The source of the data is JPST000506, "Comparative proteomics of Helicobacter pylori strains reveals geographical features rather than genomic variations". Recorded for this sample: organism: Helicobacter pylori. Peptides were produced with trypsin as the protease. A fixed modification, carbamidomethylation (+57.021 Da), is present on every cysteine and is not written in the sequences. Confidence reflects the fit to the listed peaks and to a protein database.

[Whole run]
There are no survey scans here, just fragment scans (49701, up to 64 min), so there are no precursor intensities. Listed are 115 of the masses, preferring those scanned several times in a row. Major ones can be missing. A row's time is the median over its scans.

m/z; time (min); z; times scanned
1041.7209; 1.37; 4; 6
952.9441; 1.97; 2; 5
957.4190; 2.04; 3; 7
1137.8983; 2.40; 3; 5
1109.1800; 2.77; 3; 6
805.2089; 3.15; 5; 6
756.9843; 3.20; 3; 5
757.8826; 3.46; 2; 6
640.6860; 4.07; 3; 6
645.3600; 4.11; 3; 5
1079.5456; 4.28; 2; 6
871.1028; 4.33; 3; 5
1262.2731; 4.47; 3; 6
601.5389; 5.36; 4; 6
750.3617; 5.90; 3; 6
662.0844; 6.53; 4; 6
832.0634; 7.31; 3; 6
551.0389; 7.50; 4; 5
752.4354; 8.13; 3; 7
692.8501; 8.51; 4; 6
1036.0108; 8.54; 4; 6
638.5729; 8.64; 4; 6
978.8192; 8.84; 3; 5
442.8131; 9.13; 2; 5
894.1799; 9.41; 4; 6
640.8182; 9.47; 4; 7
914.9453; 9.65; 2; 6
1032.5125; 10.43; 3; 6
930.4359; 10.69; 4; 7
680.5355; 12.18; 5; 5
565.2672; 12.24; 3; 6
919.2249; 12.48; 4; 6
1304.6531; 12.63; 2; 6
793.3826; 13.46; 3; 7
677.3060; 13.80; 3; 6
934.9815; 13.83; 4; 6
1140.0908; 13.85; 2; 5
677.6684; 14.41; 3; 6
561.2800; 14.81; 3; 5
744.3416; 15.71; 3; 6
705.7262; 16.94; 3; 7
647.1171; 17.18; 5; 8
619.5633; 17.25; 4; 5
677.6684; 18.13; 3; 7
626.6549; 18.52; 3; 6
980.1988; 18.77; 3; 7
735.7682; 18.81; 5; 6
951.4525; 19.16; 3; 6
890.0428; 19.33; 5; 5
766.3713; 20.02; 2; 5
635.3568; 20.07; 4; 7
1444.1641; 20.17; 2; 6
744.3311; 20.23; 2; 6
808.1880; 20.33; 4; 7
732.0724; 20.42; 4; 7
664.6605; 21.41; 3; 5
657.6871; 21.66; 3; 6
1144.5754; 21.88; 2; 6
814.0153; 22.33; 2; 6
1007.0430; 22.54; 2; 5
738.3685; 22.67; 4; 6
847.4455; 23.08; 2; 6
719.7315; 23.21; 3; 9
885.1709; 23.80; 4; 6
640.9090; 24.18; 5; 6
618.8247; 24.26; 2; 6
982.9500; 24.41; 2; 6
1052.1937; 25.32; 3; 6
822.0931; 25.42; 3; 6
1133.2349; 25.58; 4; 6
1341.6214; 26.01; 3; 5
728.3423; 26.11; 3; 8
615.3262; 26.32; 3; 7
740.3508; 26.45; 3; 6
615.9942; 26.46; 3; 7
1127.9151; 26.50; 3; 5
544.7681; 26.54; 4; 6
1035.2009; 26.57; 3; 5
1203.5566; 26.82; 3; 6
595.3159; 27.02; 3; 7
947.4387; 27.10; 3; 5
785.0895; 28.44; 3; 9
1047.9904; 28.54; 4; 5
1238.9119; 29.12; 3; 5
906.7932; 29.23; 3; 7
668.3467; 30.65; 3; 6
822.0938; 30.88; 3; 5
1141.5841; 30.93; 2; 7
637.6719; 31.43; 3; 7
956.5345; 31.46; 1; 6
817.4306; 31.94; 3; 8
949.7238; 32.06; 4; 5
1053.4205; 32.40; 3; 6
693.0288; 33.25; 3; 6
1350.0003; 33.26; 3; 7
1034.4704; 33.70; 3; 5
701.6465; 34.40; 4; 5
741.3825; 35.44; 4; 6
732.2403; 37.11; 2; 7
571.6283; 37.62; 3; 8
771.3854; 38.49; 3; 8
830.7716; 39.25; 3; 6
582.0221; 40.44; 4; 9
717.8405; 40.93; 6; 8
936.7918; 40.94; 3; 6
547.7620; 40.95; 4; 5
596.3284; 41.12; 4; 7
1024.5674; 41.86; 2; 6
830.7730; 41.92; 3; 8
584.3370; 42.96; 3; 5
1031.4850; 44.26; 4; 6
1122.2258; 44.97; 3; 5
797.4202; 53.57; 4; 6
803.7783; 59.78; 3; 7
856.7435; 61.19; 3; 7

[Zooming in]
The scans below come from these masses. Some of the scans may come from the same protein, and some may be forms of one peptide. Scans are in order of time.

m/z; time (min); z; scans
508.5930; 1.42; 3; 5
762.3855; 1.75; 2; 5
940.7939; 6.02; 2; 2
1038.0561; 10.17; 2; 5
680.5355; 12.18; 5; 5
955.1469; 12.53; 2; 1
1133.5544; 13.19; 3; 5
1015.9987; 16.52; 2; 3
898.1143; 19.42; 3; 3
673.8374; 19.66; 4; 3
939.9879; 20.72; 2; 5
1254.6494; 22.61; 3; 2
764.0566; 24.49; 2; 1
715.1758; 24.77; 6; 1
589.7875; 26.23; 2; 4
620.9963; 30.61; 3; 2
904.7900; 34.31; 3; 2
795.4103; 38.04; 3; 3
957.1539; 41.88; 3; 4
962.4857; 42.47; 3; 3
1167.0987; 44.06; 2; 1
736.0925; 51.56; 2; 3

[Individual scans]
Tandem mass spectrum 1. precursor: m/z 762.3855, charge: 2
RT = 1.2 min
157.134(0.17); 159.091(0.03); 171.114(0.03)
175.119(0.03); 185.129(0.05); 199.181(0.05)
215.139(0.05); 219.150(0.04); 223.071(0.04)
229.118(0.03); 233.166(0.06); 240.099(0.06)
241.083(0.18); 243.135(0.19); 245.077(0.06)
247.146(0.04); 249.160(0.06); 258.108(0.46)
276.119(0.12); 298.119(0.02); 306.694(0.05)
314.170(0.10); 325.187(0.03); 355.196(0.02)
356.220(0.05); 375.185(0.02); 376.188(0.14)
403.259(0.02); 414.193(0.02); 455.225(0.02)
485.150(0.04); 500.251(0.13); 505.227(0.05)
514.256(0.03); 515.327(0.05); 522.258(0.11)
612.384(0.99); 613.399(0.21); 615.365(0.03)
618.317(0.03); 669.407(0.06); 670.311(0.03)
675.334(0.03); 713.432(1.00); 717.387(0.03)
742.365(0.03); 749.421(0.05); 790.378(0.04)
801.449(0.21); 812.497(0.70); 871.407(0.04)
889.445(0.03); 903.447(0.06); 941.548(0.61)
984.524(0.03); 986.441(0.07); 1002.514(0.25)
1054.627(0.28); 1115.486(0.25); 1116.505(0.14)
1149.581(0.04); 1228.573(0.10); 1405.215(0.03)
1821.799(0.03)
Identified fragments: 233.166 a2 | 258.108 y2-H2O | 276.119 y2 | 375.185 y3 | 505.227 b4 | 522.258 y4 | 618.317 b5 | 675.334 y6-NH3 | 717.387 b6 | 889.445 y8-NH3 | 903.447 b8 | 1002.514 b9 | 1149.581 b10
ID: FIEDLVDAVFVEQ
Confidence: very strong
Close rivals: nothing close

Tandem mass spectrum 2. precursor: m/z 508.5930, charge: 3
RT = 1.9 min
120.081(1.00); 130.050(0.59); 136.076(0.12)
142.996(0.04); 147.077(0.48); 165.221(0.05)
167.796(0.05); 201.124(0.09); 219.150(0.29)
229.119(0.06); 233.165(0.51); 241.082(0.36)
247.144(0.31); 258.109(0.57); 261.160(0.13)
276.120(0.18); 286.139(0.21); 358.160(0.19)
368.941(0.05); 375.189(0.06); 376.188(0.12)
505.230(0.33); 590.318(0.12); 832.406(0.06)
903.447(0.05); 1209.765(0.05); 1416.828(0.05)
The same neutral mass as scan 1, at another charge. The peaks in common include that scan's b4, b8, y2 and y3.
Identified fragments: 120.081 immonium F | 130.050 y1-NH3 | 147.077 y1 | 201.124 int(DL-CO) | 219.150 int(VF-CO) | 229.119 int(DL) | 233.165 a2 | 247.144 int(VF) | 258.109 y2-H2O | 261.160 b2 | 276.120 y2 | 286.139 int(VDA) | 358.160 y3-NH3 | 375.189 y3 | 376.188 int(FVE) | 505.230 b4 | 832.406 b7 | 903.447 b8
ID: FIEDLVDAVFVEQ
Confidence: very strong
Close rivals: nothing close

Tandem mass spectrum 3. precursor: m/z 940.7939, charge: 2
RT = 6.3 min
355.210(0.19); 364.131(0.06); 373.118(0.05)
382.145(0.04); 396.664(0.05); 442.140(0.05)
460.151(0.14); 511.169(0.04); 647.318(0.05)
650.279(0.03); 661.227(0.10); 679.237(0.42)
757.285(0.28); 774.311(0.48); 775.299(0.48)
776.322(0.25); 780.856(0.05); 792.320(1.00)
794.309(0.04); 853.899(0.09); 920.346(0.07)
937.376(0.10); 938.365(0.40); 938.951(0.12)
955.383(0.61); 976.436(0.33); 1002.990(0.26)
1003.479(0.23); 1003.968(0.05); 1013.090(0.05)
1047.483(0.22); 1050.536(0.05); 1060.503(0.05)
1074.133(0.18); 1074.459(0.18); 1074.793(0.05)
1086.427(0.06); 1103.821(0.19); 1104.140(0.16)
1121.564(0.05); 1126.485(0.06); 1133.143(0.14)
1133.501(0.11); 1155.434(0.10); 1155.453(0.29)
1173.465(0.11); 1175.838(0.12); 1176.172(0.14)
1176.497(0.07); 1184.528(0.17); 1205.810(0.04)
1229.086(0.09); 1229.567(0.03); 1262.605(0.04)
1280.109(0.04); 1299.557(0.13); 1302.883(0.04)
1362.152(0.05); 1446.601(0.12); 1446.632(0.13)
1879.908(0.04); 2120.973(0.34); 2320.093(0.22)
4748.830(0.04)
Identified fragments: -
ID: none found

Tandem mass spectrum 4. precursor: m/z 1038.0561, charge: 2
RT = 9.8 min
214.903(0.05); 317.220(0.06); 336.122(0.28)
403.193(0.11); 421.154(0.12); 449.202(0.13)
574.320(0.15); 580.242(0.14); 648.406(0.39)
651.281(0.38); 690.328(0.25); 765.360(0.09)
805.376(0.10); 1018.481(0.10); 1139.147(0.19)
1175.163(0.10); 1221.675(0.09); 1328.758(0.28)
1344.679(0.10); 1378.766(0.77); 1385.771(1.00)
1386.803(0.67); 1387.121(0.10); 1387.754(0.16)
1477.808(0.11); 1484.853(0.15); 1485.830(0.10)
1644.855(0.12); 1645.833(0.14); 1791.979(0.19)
Identified fragments: 317.220 y3 | 421.154 int(PCY) | 574.320 y6 | 690.328 b6 | 1328.758 y13 | 1385.771 y14 | 1484.853 y15
ID: LGPCYVGPFGLLQVAADGIK
Confidence: strong
Close rivals: nothing close

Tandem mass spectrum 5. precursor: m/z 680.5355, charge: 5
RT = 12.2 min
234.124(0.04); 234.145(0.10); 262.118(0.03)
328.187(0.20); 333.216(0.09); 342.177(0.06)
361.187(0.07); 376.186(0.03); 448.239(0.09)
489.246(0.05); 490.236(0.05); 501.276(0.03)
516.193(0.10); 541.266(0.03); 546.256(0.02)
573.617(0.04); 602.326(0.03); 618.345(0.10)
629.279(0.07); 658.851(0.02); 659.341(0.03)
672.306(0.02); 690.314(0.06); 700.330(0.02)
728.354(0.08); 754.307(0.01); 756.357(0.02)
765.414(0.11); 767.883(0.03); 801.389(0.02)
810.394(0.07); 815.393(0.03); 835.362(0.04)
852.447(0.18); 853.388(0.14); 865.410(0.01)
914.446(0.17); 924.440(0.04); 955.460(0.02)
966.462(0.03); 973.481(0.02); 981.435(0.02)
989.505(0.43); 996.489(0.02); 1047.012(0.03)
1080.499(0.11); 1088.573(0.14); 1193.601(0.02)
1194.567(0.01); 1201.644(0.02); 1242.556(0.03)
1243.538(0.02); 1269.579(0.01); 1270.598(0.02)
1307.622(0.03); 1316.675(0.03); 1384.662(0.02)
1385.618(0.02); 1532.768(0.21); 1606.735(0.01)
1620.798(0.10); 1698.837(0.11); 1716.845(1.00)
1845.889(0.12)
Identified fragments: -
ID: unassigned

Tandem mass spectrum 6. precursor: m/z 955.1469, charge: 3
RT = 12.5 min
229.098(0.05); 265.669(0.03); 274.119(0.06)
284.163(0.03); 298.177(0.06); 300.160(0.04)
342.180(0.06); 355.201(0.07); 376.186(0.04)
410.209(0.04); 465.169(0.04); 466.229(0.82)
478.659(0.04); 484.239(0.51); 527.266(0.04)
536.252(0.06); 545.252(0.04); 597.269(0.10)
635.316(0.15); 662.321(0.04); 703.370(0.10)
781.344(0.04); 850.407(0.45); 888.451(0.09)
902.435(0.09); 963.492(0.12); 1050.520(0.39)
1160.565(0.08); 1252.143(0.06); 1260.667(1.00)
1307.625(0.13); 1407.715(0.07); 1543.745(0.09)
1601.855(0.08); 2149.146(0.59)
Identified fragments: 229.098 int(PM) | 274.119 b3-H2O | 298.177 int(PLS) | 410.209 int(VYF) | 536.252 b5-H2O | 635.316 y6 | 850.407 y8 | 963.492 y9 | 1050.520 y10 | 1260.667 y12 | 1601.855 y15
ID: GFSVYFPNSVYPMLPLSLSQGACSLK isolated at M+1
Confidence: weak
Close rivals: nothing close

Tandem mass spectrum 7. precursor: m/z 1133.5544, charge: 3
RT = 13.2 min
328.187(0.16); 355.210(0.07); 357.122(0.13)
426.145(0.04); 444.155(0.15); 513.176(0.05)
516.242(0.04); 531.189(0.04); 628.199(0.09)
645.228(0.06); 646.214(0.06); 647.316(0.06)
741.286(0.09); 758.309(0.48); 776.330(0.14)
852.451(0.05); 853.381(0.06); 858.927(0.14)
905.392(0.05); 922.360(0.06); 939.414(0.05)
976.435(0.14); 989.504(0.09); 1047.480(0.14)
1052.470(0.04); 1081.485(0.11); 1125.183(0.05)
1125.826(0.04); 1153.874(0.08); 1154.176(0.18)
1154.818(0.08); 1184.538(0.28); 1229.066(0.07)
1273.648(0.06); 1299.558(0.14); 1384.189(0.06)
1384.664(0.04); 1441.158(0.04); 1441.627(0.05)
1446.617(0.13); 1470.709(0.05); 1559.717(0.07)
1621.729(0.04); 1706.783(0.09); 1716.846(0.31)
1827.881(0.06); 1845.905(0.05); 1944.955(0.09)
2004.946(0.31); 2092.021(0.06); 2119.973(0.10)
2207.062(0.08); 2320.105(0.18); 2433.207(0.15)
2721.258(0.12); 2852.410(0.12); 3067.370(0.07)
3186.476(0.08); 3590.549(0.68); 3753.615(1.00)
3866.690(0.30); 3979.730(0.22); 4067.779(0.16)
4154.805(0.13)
Identified fragments: -
ID: none found

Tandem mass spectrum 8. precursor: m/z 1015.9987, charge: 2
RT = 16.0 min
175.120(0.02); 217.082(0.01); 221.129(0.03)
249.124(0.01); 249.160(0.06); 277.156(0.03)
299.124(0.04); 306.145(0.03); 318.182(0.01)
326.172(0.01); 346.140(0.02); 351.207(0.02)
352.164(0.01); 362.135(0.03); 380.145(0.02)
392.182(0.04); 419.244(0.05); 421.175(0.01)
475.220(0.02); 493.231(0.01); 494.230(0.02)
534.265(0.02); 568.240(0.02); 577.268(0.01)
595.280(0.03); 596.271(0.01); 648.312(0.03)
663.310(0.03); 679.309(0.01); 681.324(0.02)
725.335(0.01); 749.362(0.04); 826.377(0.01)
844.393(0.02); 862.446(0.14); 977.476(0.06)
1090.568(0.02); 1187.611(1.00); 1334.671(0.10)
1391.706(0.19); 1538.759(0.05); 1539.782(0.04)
Identified fragments: 175.120 y1 | 217.082 int(DT) | 221.129 int(TF-CO) | 249.124 int(TF) | 249.160 a2 | 277.156 b2 | 306.145 int(TFG) | 326.172 int(PLD) | 352.164 int(FGF) | 362.135 int(YDT-H2O) | 380.145 int(YDT) | 392.182 b3 | 419.244 y3 | 421.175 int(DTFG) | 475.220 b4-H2O | 493.231 b4 | 534.265 y4 | 648.312 y5 | 679.309 b6-H2O | 749.362 y6 | 826.377 b7-H2O | 844.393 b7 | 862.446 y7 | 977.476 y8 | 1090.568 y9 | 1187.611 y10 | 1334.671 y11 | 1391.706 y12 | 1538.759 y13
ID: LYDTFGFPLDLTNDMLR
Confidence: very strong
Close rivals: nothing close

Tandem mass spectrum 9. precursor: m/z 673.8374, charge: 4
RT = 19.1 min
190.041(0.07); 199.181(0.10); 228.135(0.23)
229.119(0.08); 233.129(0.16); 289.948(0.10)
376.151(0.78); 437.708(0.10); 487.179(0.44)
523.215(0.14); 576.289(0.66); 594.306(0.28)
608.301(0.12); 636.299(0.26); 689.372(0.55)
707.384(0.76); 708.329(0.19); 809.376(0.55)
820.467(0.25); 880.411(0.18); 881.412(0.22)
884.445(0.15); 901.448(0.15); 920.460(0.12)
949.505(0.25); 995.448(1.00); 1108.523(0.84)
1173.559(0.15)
Identified fragments: 229.119 int(ID) | 376.151 int(PYD) | 523.215 int(PYDF) | 576.289 b6-H2O | 594.306 b6 | 636.299 int(PYDFI) | 689.372 b7-H2O | 707.384 b7 | 708.329 y6 | 809.376 y7 | 820.467 b8 | 880.411 y8 | 949.505 b9 | 995.448 y9 | 1108.523 y10
ID: AHNALSLIEPYDFIIDATDNFNAK
Confidence: strong
Close rivals: nothing close

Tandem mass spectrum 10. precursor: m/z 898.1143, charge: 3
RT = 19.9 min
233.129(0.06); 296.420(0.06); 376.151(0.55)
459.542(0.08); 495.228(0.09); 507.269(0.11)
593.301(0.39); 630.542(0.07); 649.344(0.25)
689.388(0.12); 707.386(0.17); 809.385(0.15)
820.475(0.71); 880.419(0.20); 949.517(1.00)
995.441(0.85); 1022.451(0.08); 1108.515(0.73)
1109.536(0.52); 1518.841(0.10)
The same neutral mass as scan 9, at another charge. Shared peaks include scan 9's b7, b8, b9, y7, y8, y9 and y10.
Identified fragments: 376.151 int(PYD) | 507.269 b5 | 593.301 y5 | 707.386 b7 | 809.385 y7 | 820.475 b8 | 880.419 y8 | 949.517 b9 | 995.441 y9 | 1108.515 y10
ID: AHNALSLIEPYDFIIDATDNFNAK
Confidence: strong
Close rivals: nothing close

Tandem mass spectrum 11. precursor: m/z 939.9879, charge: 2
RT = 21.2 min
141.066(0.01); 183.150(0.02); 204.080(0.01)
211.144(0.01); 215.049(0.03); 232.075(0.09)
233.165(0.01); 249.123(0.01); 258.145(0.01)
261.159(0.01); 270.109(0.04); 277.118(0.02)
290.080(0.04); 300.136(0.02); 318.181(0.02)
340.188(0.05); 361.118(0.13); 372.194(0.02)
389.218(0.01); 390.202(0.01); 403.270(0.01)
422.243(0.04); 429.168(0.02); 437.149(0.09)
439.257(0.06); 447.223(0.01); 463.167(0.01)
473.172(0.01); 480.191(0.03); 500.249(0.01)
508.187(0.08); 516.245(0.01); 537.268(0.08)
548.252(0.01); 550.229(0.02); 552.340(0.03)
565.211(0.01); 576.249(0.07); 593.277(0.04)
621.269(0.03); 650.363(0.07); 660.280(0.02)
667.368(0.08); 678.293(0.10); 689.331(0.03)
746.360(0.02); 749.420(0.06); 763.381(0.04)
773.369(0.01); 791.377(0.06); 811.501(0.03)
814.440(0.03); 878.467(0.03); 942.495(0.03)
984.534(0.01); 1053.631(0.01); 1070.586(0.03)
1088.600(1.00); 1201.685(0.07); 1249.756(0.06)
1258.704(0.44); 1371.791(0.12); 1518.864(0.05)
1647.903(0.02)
Identified fragments: 183.150 int(IP-CO) | 204.080 a2 | 211.144 int(IP) | 232.075 b2 | 233.165 int(FL-CO) | 249.123 int(EF-CO) | 258.145 y2-NH3 | 261.159 int(FL) | 277.118 int(EF) | 290.080 int(CE) | 318.181 int(FLG) | 340.188 int(PLE) | 361.118 b3 | 372.194 int(EFL-H2O) | 390.202 int(EFL) | 422.243 y3 | 437.149 int(CEF) | 439.257 int(PLEV) | 447.223 int(EFLG) | 480.191 a4 | 508.187 b4 | 537.268 y4 | 552.340 int(PLEVL) | 593.277 a5 | 621.269 b5 | 660.280 b6-H2O | 667.368 int(PLEVLD) | 678.293 b6 | 749.420 y6 | 763.381 a7 | 773.369 b7-H2O | 791.377 b7 | 878.467 y7 | 1070.586 y9-H2O | 1088.600 y9 | 1201.685 y10 | 1258.704 y11 | 1371.791 y12 | 1518.864 y13 | 1647.903 y14
ID: ACEFLGIPLEVLDFQK
Confidence: very strong
Close rivals: nothing close

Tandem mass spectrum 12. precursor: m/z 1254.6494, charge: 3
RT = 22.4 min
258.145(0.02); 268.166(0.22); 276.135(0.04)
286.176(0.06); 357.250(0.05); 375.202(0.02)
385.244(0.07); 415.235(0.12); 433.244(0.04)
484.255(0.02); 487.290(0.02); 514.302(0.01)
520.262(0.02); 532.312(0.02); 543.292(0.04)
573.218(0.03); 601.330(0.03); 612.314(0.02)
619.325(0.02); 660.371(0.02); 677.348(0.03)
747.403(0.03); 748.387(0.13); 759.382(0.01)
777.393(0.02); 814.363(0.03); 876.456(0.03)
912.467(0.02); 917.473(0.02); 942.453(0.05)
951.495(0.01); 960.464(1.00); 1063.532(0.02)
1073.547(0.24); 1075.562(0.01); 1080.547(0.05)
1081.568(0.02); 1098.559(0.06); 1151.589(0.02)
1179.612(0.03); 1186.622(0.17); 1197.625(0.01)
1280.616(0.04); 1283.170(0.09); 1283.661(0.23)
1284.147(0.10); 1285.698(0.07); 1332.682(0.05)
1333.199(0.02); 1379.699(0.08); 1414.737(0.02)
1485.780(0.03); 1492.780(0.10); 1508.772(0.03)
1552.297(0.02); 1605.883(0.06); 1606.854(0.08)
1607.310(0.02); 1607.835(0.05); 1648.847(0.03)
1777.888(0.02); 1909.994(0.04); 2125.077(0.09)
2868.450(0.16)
Identified fragments: 258.145 y2-NH3 | 268.166 b3-H2O | 276.135 int(FQ) | 286.176 b3 | 357.250 a4 | 375.202 int(VFQ) | 385.244 b4 | 433.244 int(SVVF) | 514.302 b5-H2O | 532.312 b5 | 573.218 int(PDASSD) | 660.371 b6 | 677.348 y6 | 747.403 b7 | 748.387 y7 | 876.456 b8-H2O | 942.453 y9-H2O | 951.495 b9 | 960.464 y9 | 1073.547 y10 | 1080.547 b10-H2O | 1098.559 b10 | 1179.612 b11-H2O | 1186.622 y11 | 1197.625 b11 | 1283.170 y23++ | 1283.661 y23++ M+1 | 1285.698 y12 | 1332.682 y24++ | 1414.737 y13 | 1485.780 y14 | 1607.310 y29-NH3++ | 1648.847 y15 | 1777.888 y16 | 2125.077 y19 | 2868.450 y26
ID: VSVVFQSFGFVPIETPHLEYAEVLLPDASSDIQK
Confidence: very strong
Close rivals: nothing close

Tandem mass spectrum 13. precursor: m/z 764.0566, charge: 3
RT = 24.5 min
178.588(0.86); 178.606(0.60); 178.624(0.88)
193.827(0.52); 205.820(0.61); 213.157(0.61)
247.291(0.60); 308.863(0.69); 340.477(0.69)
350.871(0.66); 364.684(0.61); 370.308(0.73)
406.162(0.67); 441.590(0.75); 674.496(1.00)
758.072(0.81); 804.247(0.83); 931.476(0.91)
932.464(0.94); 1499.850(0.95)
Identified fragments: 213.157 b2 | 931.476 y9
ID: VLGM(+15.99)SDLKDFVHKTSSPLNAN isolated at M+1
Confidence: weak
Close rivals: nothing close

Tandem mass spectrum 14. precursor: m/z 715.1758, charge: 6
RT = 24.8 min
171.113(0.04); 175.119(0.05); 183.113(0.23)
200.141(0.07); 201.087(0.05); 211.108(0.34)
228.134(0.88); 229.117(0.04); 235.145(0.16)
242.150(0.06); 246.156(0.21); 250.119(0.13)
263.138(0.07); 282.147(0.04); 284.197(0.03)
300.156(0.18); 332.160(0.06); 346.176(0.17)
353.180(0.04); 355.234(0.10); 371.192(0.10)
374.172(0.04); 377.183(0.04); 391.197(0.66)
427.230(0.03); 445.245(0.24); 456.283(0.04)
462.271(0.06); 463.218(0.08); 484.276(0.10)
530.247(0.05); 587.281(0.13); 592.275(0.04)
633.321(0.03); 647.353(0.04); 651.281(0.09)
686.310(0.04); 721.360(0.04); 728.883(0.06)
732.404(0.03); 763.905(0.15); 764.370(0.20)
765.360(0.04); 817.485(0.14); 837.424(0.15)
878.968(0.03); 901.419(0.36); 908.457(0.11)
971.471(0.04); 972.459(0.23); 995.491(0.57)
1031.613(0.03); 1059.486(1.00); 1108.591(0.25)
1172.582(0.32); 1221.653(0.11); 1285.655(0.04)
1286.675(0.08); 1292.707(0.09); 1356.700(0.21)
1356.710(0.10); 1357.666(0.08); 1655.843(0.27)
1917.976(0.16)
Identified fragments: -
ID: no peptide assigned
Part of the spectrum fits: LNYVEAVALISAHIM(+15.99)EEAR/3 at m/z 715.71, with 175.119 y1 | 228.134 b2 | 246.156 y2 | 391.197 b3 | 651.281 y5 | 901.419 y7 | 972.459 y8 | 1059.486 y9 | 1285.655 y11 | 1356.700 y12 | 1655.843 y15 | 1917.976 y17

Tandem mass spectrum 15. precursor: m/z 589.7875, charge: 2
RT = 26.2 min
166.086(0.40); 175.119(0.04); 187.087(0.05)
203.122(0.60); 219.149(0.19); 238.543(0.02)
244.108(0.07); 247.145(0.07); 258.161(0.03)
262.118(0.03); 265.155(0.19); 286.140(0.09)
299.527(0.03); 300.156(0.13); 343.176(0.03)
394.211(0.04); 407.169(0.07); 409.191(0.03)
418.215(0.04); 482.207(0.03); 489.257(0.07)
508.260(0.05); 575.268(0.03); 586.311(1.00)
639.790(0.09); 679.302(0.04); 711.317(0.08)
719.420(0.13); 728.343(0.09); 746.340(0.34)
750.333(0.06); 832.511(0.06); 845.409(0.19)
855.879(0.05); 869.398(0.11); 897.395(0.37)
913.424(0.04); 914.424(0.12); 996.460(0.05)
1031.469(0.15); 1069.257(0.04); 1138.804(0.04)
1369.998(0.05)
Identified fragments: 166.086 y1 | 219.149 a2 | 247.145 b2 | 265.155 y2 | 343.176 int(GWV) | 394.211 b3 | 407.169 int(YGW) | 409.191 int(FFN) | 482.207 int(FNYG) | 508.260 b4 | 711.317 b6-NH3 | 728.343 b6 | 897.395 b7-NH3 | 914.424 b7 | 996.460 b8-NH3
ID: VFFNYGWVF
Confidence: very strong
Close rivals: nothing close

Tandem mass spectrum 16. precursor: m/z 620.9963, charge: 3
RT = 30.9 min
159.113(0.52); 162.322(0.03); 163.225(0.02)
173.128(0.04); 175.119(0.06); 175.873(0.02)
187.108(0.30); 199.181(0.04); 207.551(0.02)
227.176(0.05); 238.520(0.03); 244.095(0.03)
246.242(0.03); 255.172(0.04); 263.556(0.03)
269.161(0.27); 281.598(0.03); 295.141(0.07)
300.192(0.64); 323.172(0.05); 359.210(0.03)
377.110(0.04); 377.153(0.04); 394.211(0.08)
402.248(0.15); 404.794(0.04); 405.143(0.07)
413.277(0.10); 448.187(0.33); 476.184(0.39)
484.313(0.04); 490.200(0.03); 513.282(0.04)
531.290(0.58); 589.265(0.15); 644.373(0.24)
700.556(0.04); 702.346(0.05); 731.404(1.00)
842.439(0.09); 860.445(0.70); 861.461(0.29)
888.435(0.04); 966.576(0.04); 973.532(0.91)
Identified fragments: -
ID: no peptide assigned

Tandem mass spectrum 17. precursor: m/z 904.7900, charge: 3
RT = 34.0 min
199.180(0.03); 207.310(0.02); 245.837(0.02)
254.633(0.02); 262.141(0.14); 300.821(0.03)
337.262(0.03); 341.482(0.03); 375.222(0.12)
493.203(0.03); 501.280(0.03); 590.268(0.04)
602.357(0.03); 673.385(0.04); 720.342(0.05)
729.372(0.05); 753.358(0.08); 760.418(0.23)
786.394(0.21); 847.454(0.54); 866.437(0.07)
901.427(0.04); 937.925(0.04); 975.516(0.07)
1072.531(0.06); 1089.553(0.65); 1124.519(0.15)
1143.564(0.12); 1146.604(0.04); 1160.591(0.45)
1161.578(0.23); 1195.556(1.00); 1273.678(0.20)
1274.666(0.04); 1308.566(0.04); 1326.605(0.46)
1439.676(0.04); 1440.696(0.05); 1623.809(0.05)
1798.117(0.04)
Identified fragments: 262.141 y2 | 375.222 y3 | 602.357 y5 | 673.385 y6 | 720.342 b13++ | 753.358 b7 | 760.418 y7 | 786.394 y15-NH3++ | 847.454 y8 | 866.437 b8 | 975.516 y9 | 1072.531 y10-NH3 | 1089.553 y10 | 1124.519 b10 | 1143.564 y11-NH3 | 1160.591 y11 | 1195.556 b11 | 1273.678 y12 | 1308.566 b12-H2O | 1326.605 b12 | 1439.676 b13 | 1623.809 b15
ID: ESNAHTLIEEAMLLANQSSANLLDK
Confidence: very strong
Close rivals: nothing close

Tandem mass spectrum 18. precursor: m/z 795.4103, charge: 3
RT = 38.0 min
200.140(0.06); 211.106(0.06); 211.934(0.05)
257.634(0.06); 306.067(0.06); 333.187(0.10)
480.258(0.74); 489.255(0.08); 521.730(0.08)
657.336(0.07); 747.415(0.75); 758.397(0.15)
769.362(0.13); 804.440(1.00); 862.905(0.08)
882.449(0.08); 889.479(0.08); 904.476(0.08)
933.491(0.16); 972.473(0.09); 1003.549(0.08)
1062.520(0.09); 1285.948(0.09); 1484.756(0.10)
Identified fragments: 333.187 y3 | 480.258 y4 | 489.255 int(PFML) | 747.415 y7 | 804.440 y8 | 933.491 y9 | 1062.520 y10
ID: TPFMLSILLTSDEEGPGIFGTR isolated at M+3
Confidence: strong
Close rivals: nothing close

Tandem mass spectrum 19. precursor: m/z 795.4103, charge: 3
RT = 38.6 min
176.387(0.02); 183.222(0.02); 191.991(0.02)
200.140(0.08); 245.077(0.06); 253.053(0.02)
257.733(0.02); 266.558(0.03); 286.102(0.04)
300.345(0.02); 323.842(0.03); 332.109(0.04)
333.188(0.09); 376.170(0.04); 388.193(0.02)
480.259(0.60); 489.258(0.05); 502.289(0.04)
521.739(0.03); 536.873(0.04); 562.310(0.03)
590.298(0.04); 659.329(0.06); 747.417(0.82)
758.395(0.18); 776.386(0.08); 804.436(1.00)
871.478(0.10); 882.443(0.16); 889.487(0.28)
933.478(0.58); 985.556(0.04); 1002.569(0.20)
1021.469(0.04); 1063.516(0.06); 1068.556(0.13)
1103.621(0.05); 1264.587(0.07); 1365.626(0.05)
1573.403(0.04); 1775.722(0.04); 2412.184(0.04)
Identified fragments: 245.077 int(DE) | 332.109 int(SDE) | 333.188 y3 | 376.170 int(PFM) | 480.259 y4 | 590.298 b5 | 659.329 b6-H2O | 747.417 y7 | 804.436 y8 | 933.478 y9 | 1264.587 y12 | 1365.626 y13
ID: TPFMLSILLTSDEEGPGIFGTR isolated at M+3
Confidence: strong
Close rivals: nothing close

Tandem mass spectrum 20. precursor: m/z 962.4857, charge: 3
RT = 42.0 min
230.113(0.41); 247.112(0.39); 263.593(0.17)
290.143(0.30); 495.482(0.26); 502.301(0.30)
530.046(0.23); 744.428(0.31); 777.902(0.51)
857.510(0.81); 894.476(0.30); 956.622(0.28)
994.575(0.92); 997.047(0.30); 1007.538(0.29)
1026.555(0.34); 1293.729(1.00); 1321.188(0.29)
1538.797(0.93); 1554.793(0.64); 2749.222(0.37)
Identified fragments: 230.113 int(TQ) | 247.112 b2 | 290.143 y2 | 502.301 y4 | 744.428 y6 | 857.510 y7 | 994.575 y8 | 1293.729 y11 | 1538.797 y14
ID: VM(+15.99)TQEETGQTLIGGMGELHLEIIVDR
Confidence: weak
Close rivals: VMTQEETGQTLIGGM(+15.99)GELHLEIIVDR [weak]
Localization is not certain.

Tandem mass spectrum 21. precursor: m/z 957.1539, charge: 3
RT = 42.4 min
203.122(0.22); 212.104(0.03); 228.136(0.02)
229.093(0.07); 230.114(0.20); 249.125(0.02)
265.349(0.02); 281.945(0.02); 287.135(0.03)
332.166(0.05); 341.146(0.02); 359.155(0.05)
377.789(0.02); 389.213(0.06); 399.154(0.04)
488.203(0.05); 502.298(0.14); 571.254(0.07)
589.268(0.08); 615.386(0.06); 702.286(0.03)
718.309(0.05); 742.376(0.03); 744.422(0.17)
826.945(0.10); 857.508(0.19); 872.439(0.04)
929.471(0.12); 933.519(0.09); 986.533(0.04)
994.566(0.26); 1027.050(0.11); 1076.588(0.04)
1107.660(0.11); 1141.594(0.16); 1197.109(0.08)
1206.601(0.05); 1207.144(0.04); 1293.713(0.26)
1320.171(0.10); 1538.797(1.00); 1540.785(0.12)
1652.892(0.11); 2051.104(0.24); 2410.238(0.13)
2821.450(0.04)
Identified fragments: 203.122 a2 | 212.104 int(TQ-H2O) | 228.136 int(IGG) | 230.114 int(TQ) | 287.135 int(TGQ) | 332.166 b3 | 341.146 int(TQE-H2O) | 359.155 int(TQE) | 389.213 y3 | 488.203 int(TQEE) | 502.298 y4 | 571.254 b5-H2O | 589.268 b5 | 615.386 y5 | 718.309 b6 | 744.422 y6 | 857.508 y7 | 933.519 y17++ | 994.566 y8 | 1076.588 y20++ | 1107.660 y9 | 1197.109 y22-NH3++ | 1293.713 y11 | 1320.171 y24++ | 1538.797 y14 | 2051.104 y19 | 2410.238 y22
ID: VMTQEETGQTLIGGMGELHLEIIVDR
Confidence: very strong
Close rivals: nothing close

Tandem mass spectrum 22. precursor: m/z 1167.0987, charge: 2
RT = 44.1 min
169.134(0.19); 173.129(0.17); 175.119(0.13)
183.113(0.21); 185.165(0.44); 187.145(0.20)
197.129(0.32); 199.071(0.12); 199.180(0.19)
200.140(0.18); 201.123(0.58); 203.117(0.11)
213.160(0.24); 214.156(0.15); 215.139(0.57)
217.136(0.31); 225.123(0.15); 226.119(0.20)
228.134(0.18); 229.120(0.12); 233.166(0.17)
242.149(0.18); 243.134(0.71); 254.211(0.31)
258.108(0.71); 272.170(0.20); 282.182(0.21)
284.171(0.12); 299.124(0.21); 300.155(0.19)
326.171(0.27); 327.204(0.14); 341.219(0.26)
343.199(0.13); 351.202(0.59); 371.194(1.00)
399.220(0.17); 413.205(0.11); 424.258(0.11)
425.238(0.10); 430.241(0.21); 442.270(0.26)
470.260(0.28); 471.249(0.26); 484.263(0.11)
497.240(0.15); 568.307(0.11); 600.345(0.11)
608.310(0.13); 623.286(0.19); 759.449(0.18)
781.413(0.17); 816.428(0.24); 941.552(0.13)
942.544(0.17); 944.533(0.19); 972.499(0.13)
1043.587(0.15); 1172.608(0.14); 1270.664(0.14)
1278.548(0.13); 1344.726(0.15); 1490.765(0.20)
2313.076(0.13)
Identified fragments: 215.139 a2 | 225.123 b2-H2O | 243.134 b2 | 326.171 b3-H2O | 568.307 b5-H2O | 759.449 y7 | 944.533 y9 | 1490.765 y14
ID: IETIEQEFGQDVANLVDALTK
Confidence: weak
Close rivals: nothing close

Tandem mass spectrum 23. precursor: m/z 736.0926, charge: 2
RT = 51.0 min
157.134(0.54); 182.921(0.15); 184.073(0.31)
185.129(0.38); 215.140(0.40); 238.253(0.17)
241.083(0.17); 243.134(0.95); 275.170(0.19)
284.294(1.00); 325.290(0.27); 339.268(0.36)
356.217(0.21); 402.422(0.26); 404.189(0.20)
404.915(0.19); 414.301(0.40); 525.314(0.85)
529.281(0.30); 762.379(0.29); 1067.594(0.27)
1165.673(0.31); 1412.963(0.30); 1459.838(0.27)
Identified fragments: -
ID: no peptide assigned

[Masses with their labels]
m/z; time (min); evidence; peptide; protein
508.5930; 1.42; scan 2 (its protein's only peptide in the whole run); FIEDLVDAVFVEQ; ftsY (rests on one peptide)
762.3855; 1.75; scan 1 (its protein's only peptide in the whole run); FIEDLVDAVFVEQ; ftsY (rests on one peptide)
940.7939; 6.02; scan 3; unassigned; -
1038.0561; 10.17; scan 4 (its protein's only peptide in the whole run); LGPCYVGPFGLLQVAADGIK; nuoH (rests on one peptide)
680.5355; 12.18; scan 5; unassigned; -
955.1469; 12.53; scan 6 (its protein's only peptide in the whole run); GFSVYFPNSVYPMLPLSLSQGACSLK isolated at M+1 (uncertain); VacB/RNase II family 3'-5' exoribonuclease (A0AAE7P5V4), if the peptide is right (rests on one peptide)
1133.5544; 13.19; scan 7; unassigned; -
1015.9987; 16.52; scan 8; LYDTFGFPLDLTNDMLR; alaS
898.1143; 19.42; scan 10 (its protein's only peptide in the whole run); AHNALSLIEPYDFIIDATDNFNAK; HesA/MoeB/ThiF family protein (A0A7K1P0N7) (rests on one peptide)
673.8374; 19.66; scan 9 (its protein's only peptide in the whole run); AHNALSLIEPYDFIIDATDNFNAK; HesA/MoeB/ThiF family protein (A0A7K1P0N7) (rests on one peptide)
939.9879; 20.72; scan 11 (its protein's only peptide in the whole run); ACEFLGIPLEVLDFQK; mnmA (rests on one peptide)
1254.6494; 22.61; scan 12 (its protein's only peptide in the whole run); VSVVFQSFGFVPIETPHLEYAEVLLPDASSDIQK; a variant or close relative of hisS (rests on one peptide)
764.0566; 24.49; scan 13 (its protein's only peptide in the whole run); VLGM(+15.99)SDLKDFVHKTSSPLNAN isolated at M+1 (only a guess); a variant or close relative of Lipoprotein (A0ABD7CBN2), if the peptide is right (rests on one peptide)
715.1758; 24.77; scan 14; unassigned; -
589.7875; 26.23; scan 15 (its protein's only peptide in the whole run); VFFNYGWVF; homB (rests on one peptide)
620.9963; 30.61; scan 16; unassigned; -
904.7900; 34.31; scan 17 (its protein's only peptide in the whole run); ESNAHTLIEEAMLLANQSSANLLDK; VacB/RNase II family 3'-5' exoribonuclease (A0AAE7P5V4) (rests on one peptide)
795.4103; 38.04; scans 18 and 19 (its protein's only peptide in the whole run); TPFMLSILLTSDEEGPGIFGTR isolated at M+3; dapE (rests on one peptide)
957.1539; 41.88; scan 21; VMTQEETGQTLIGGMGELHLEIIVDR; fusA
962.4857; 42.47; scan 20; VM(+15.99)TQEETGQTLIGGMGELHLEIIVDR (site uncertain); fusA
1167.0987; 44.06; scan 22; IETIEQEFGQDVANLVDALTK (uncertain); RelA/SpoT family protein (A0A7K1P1Q0), if the peptide is right
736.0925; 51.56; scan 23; unassigned; -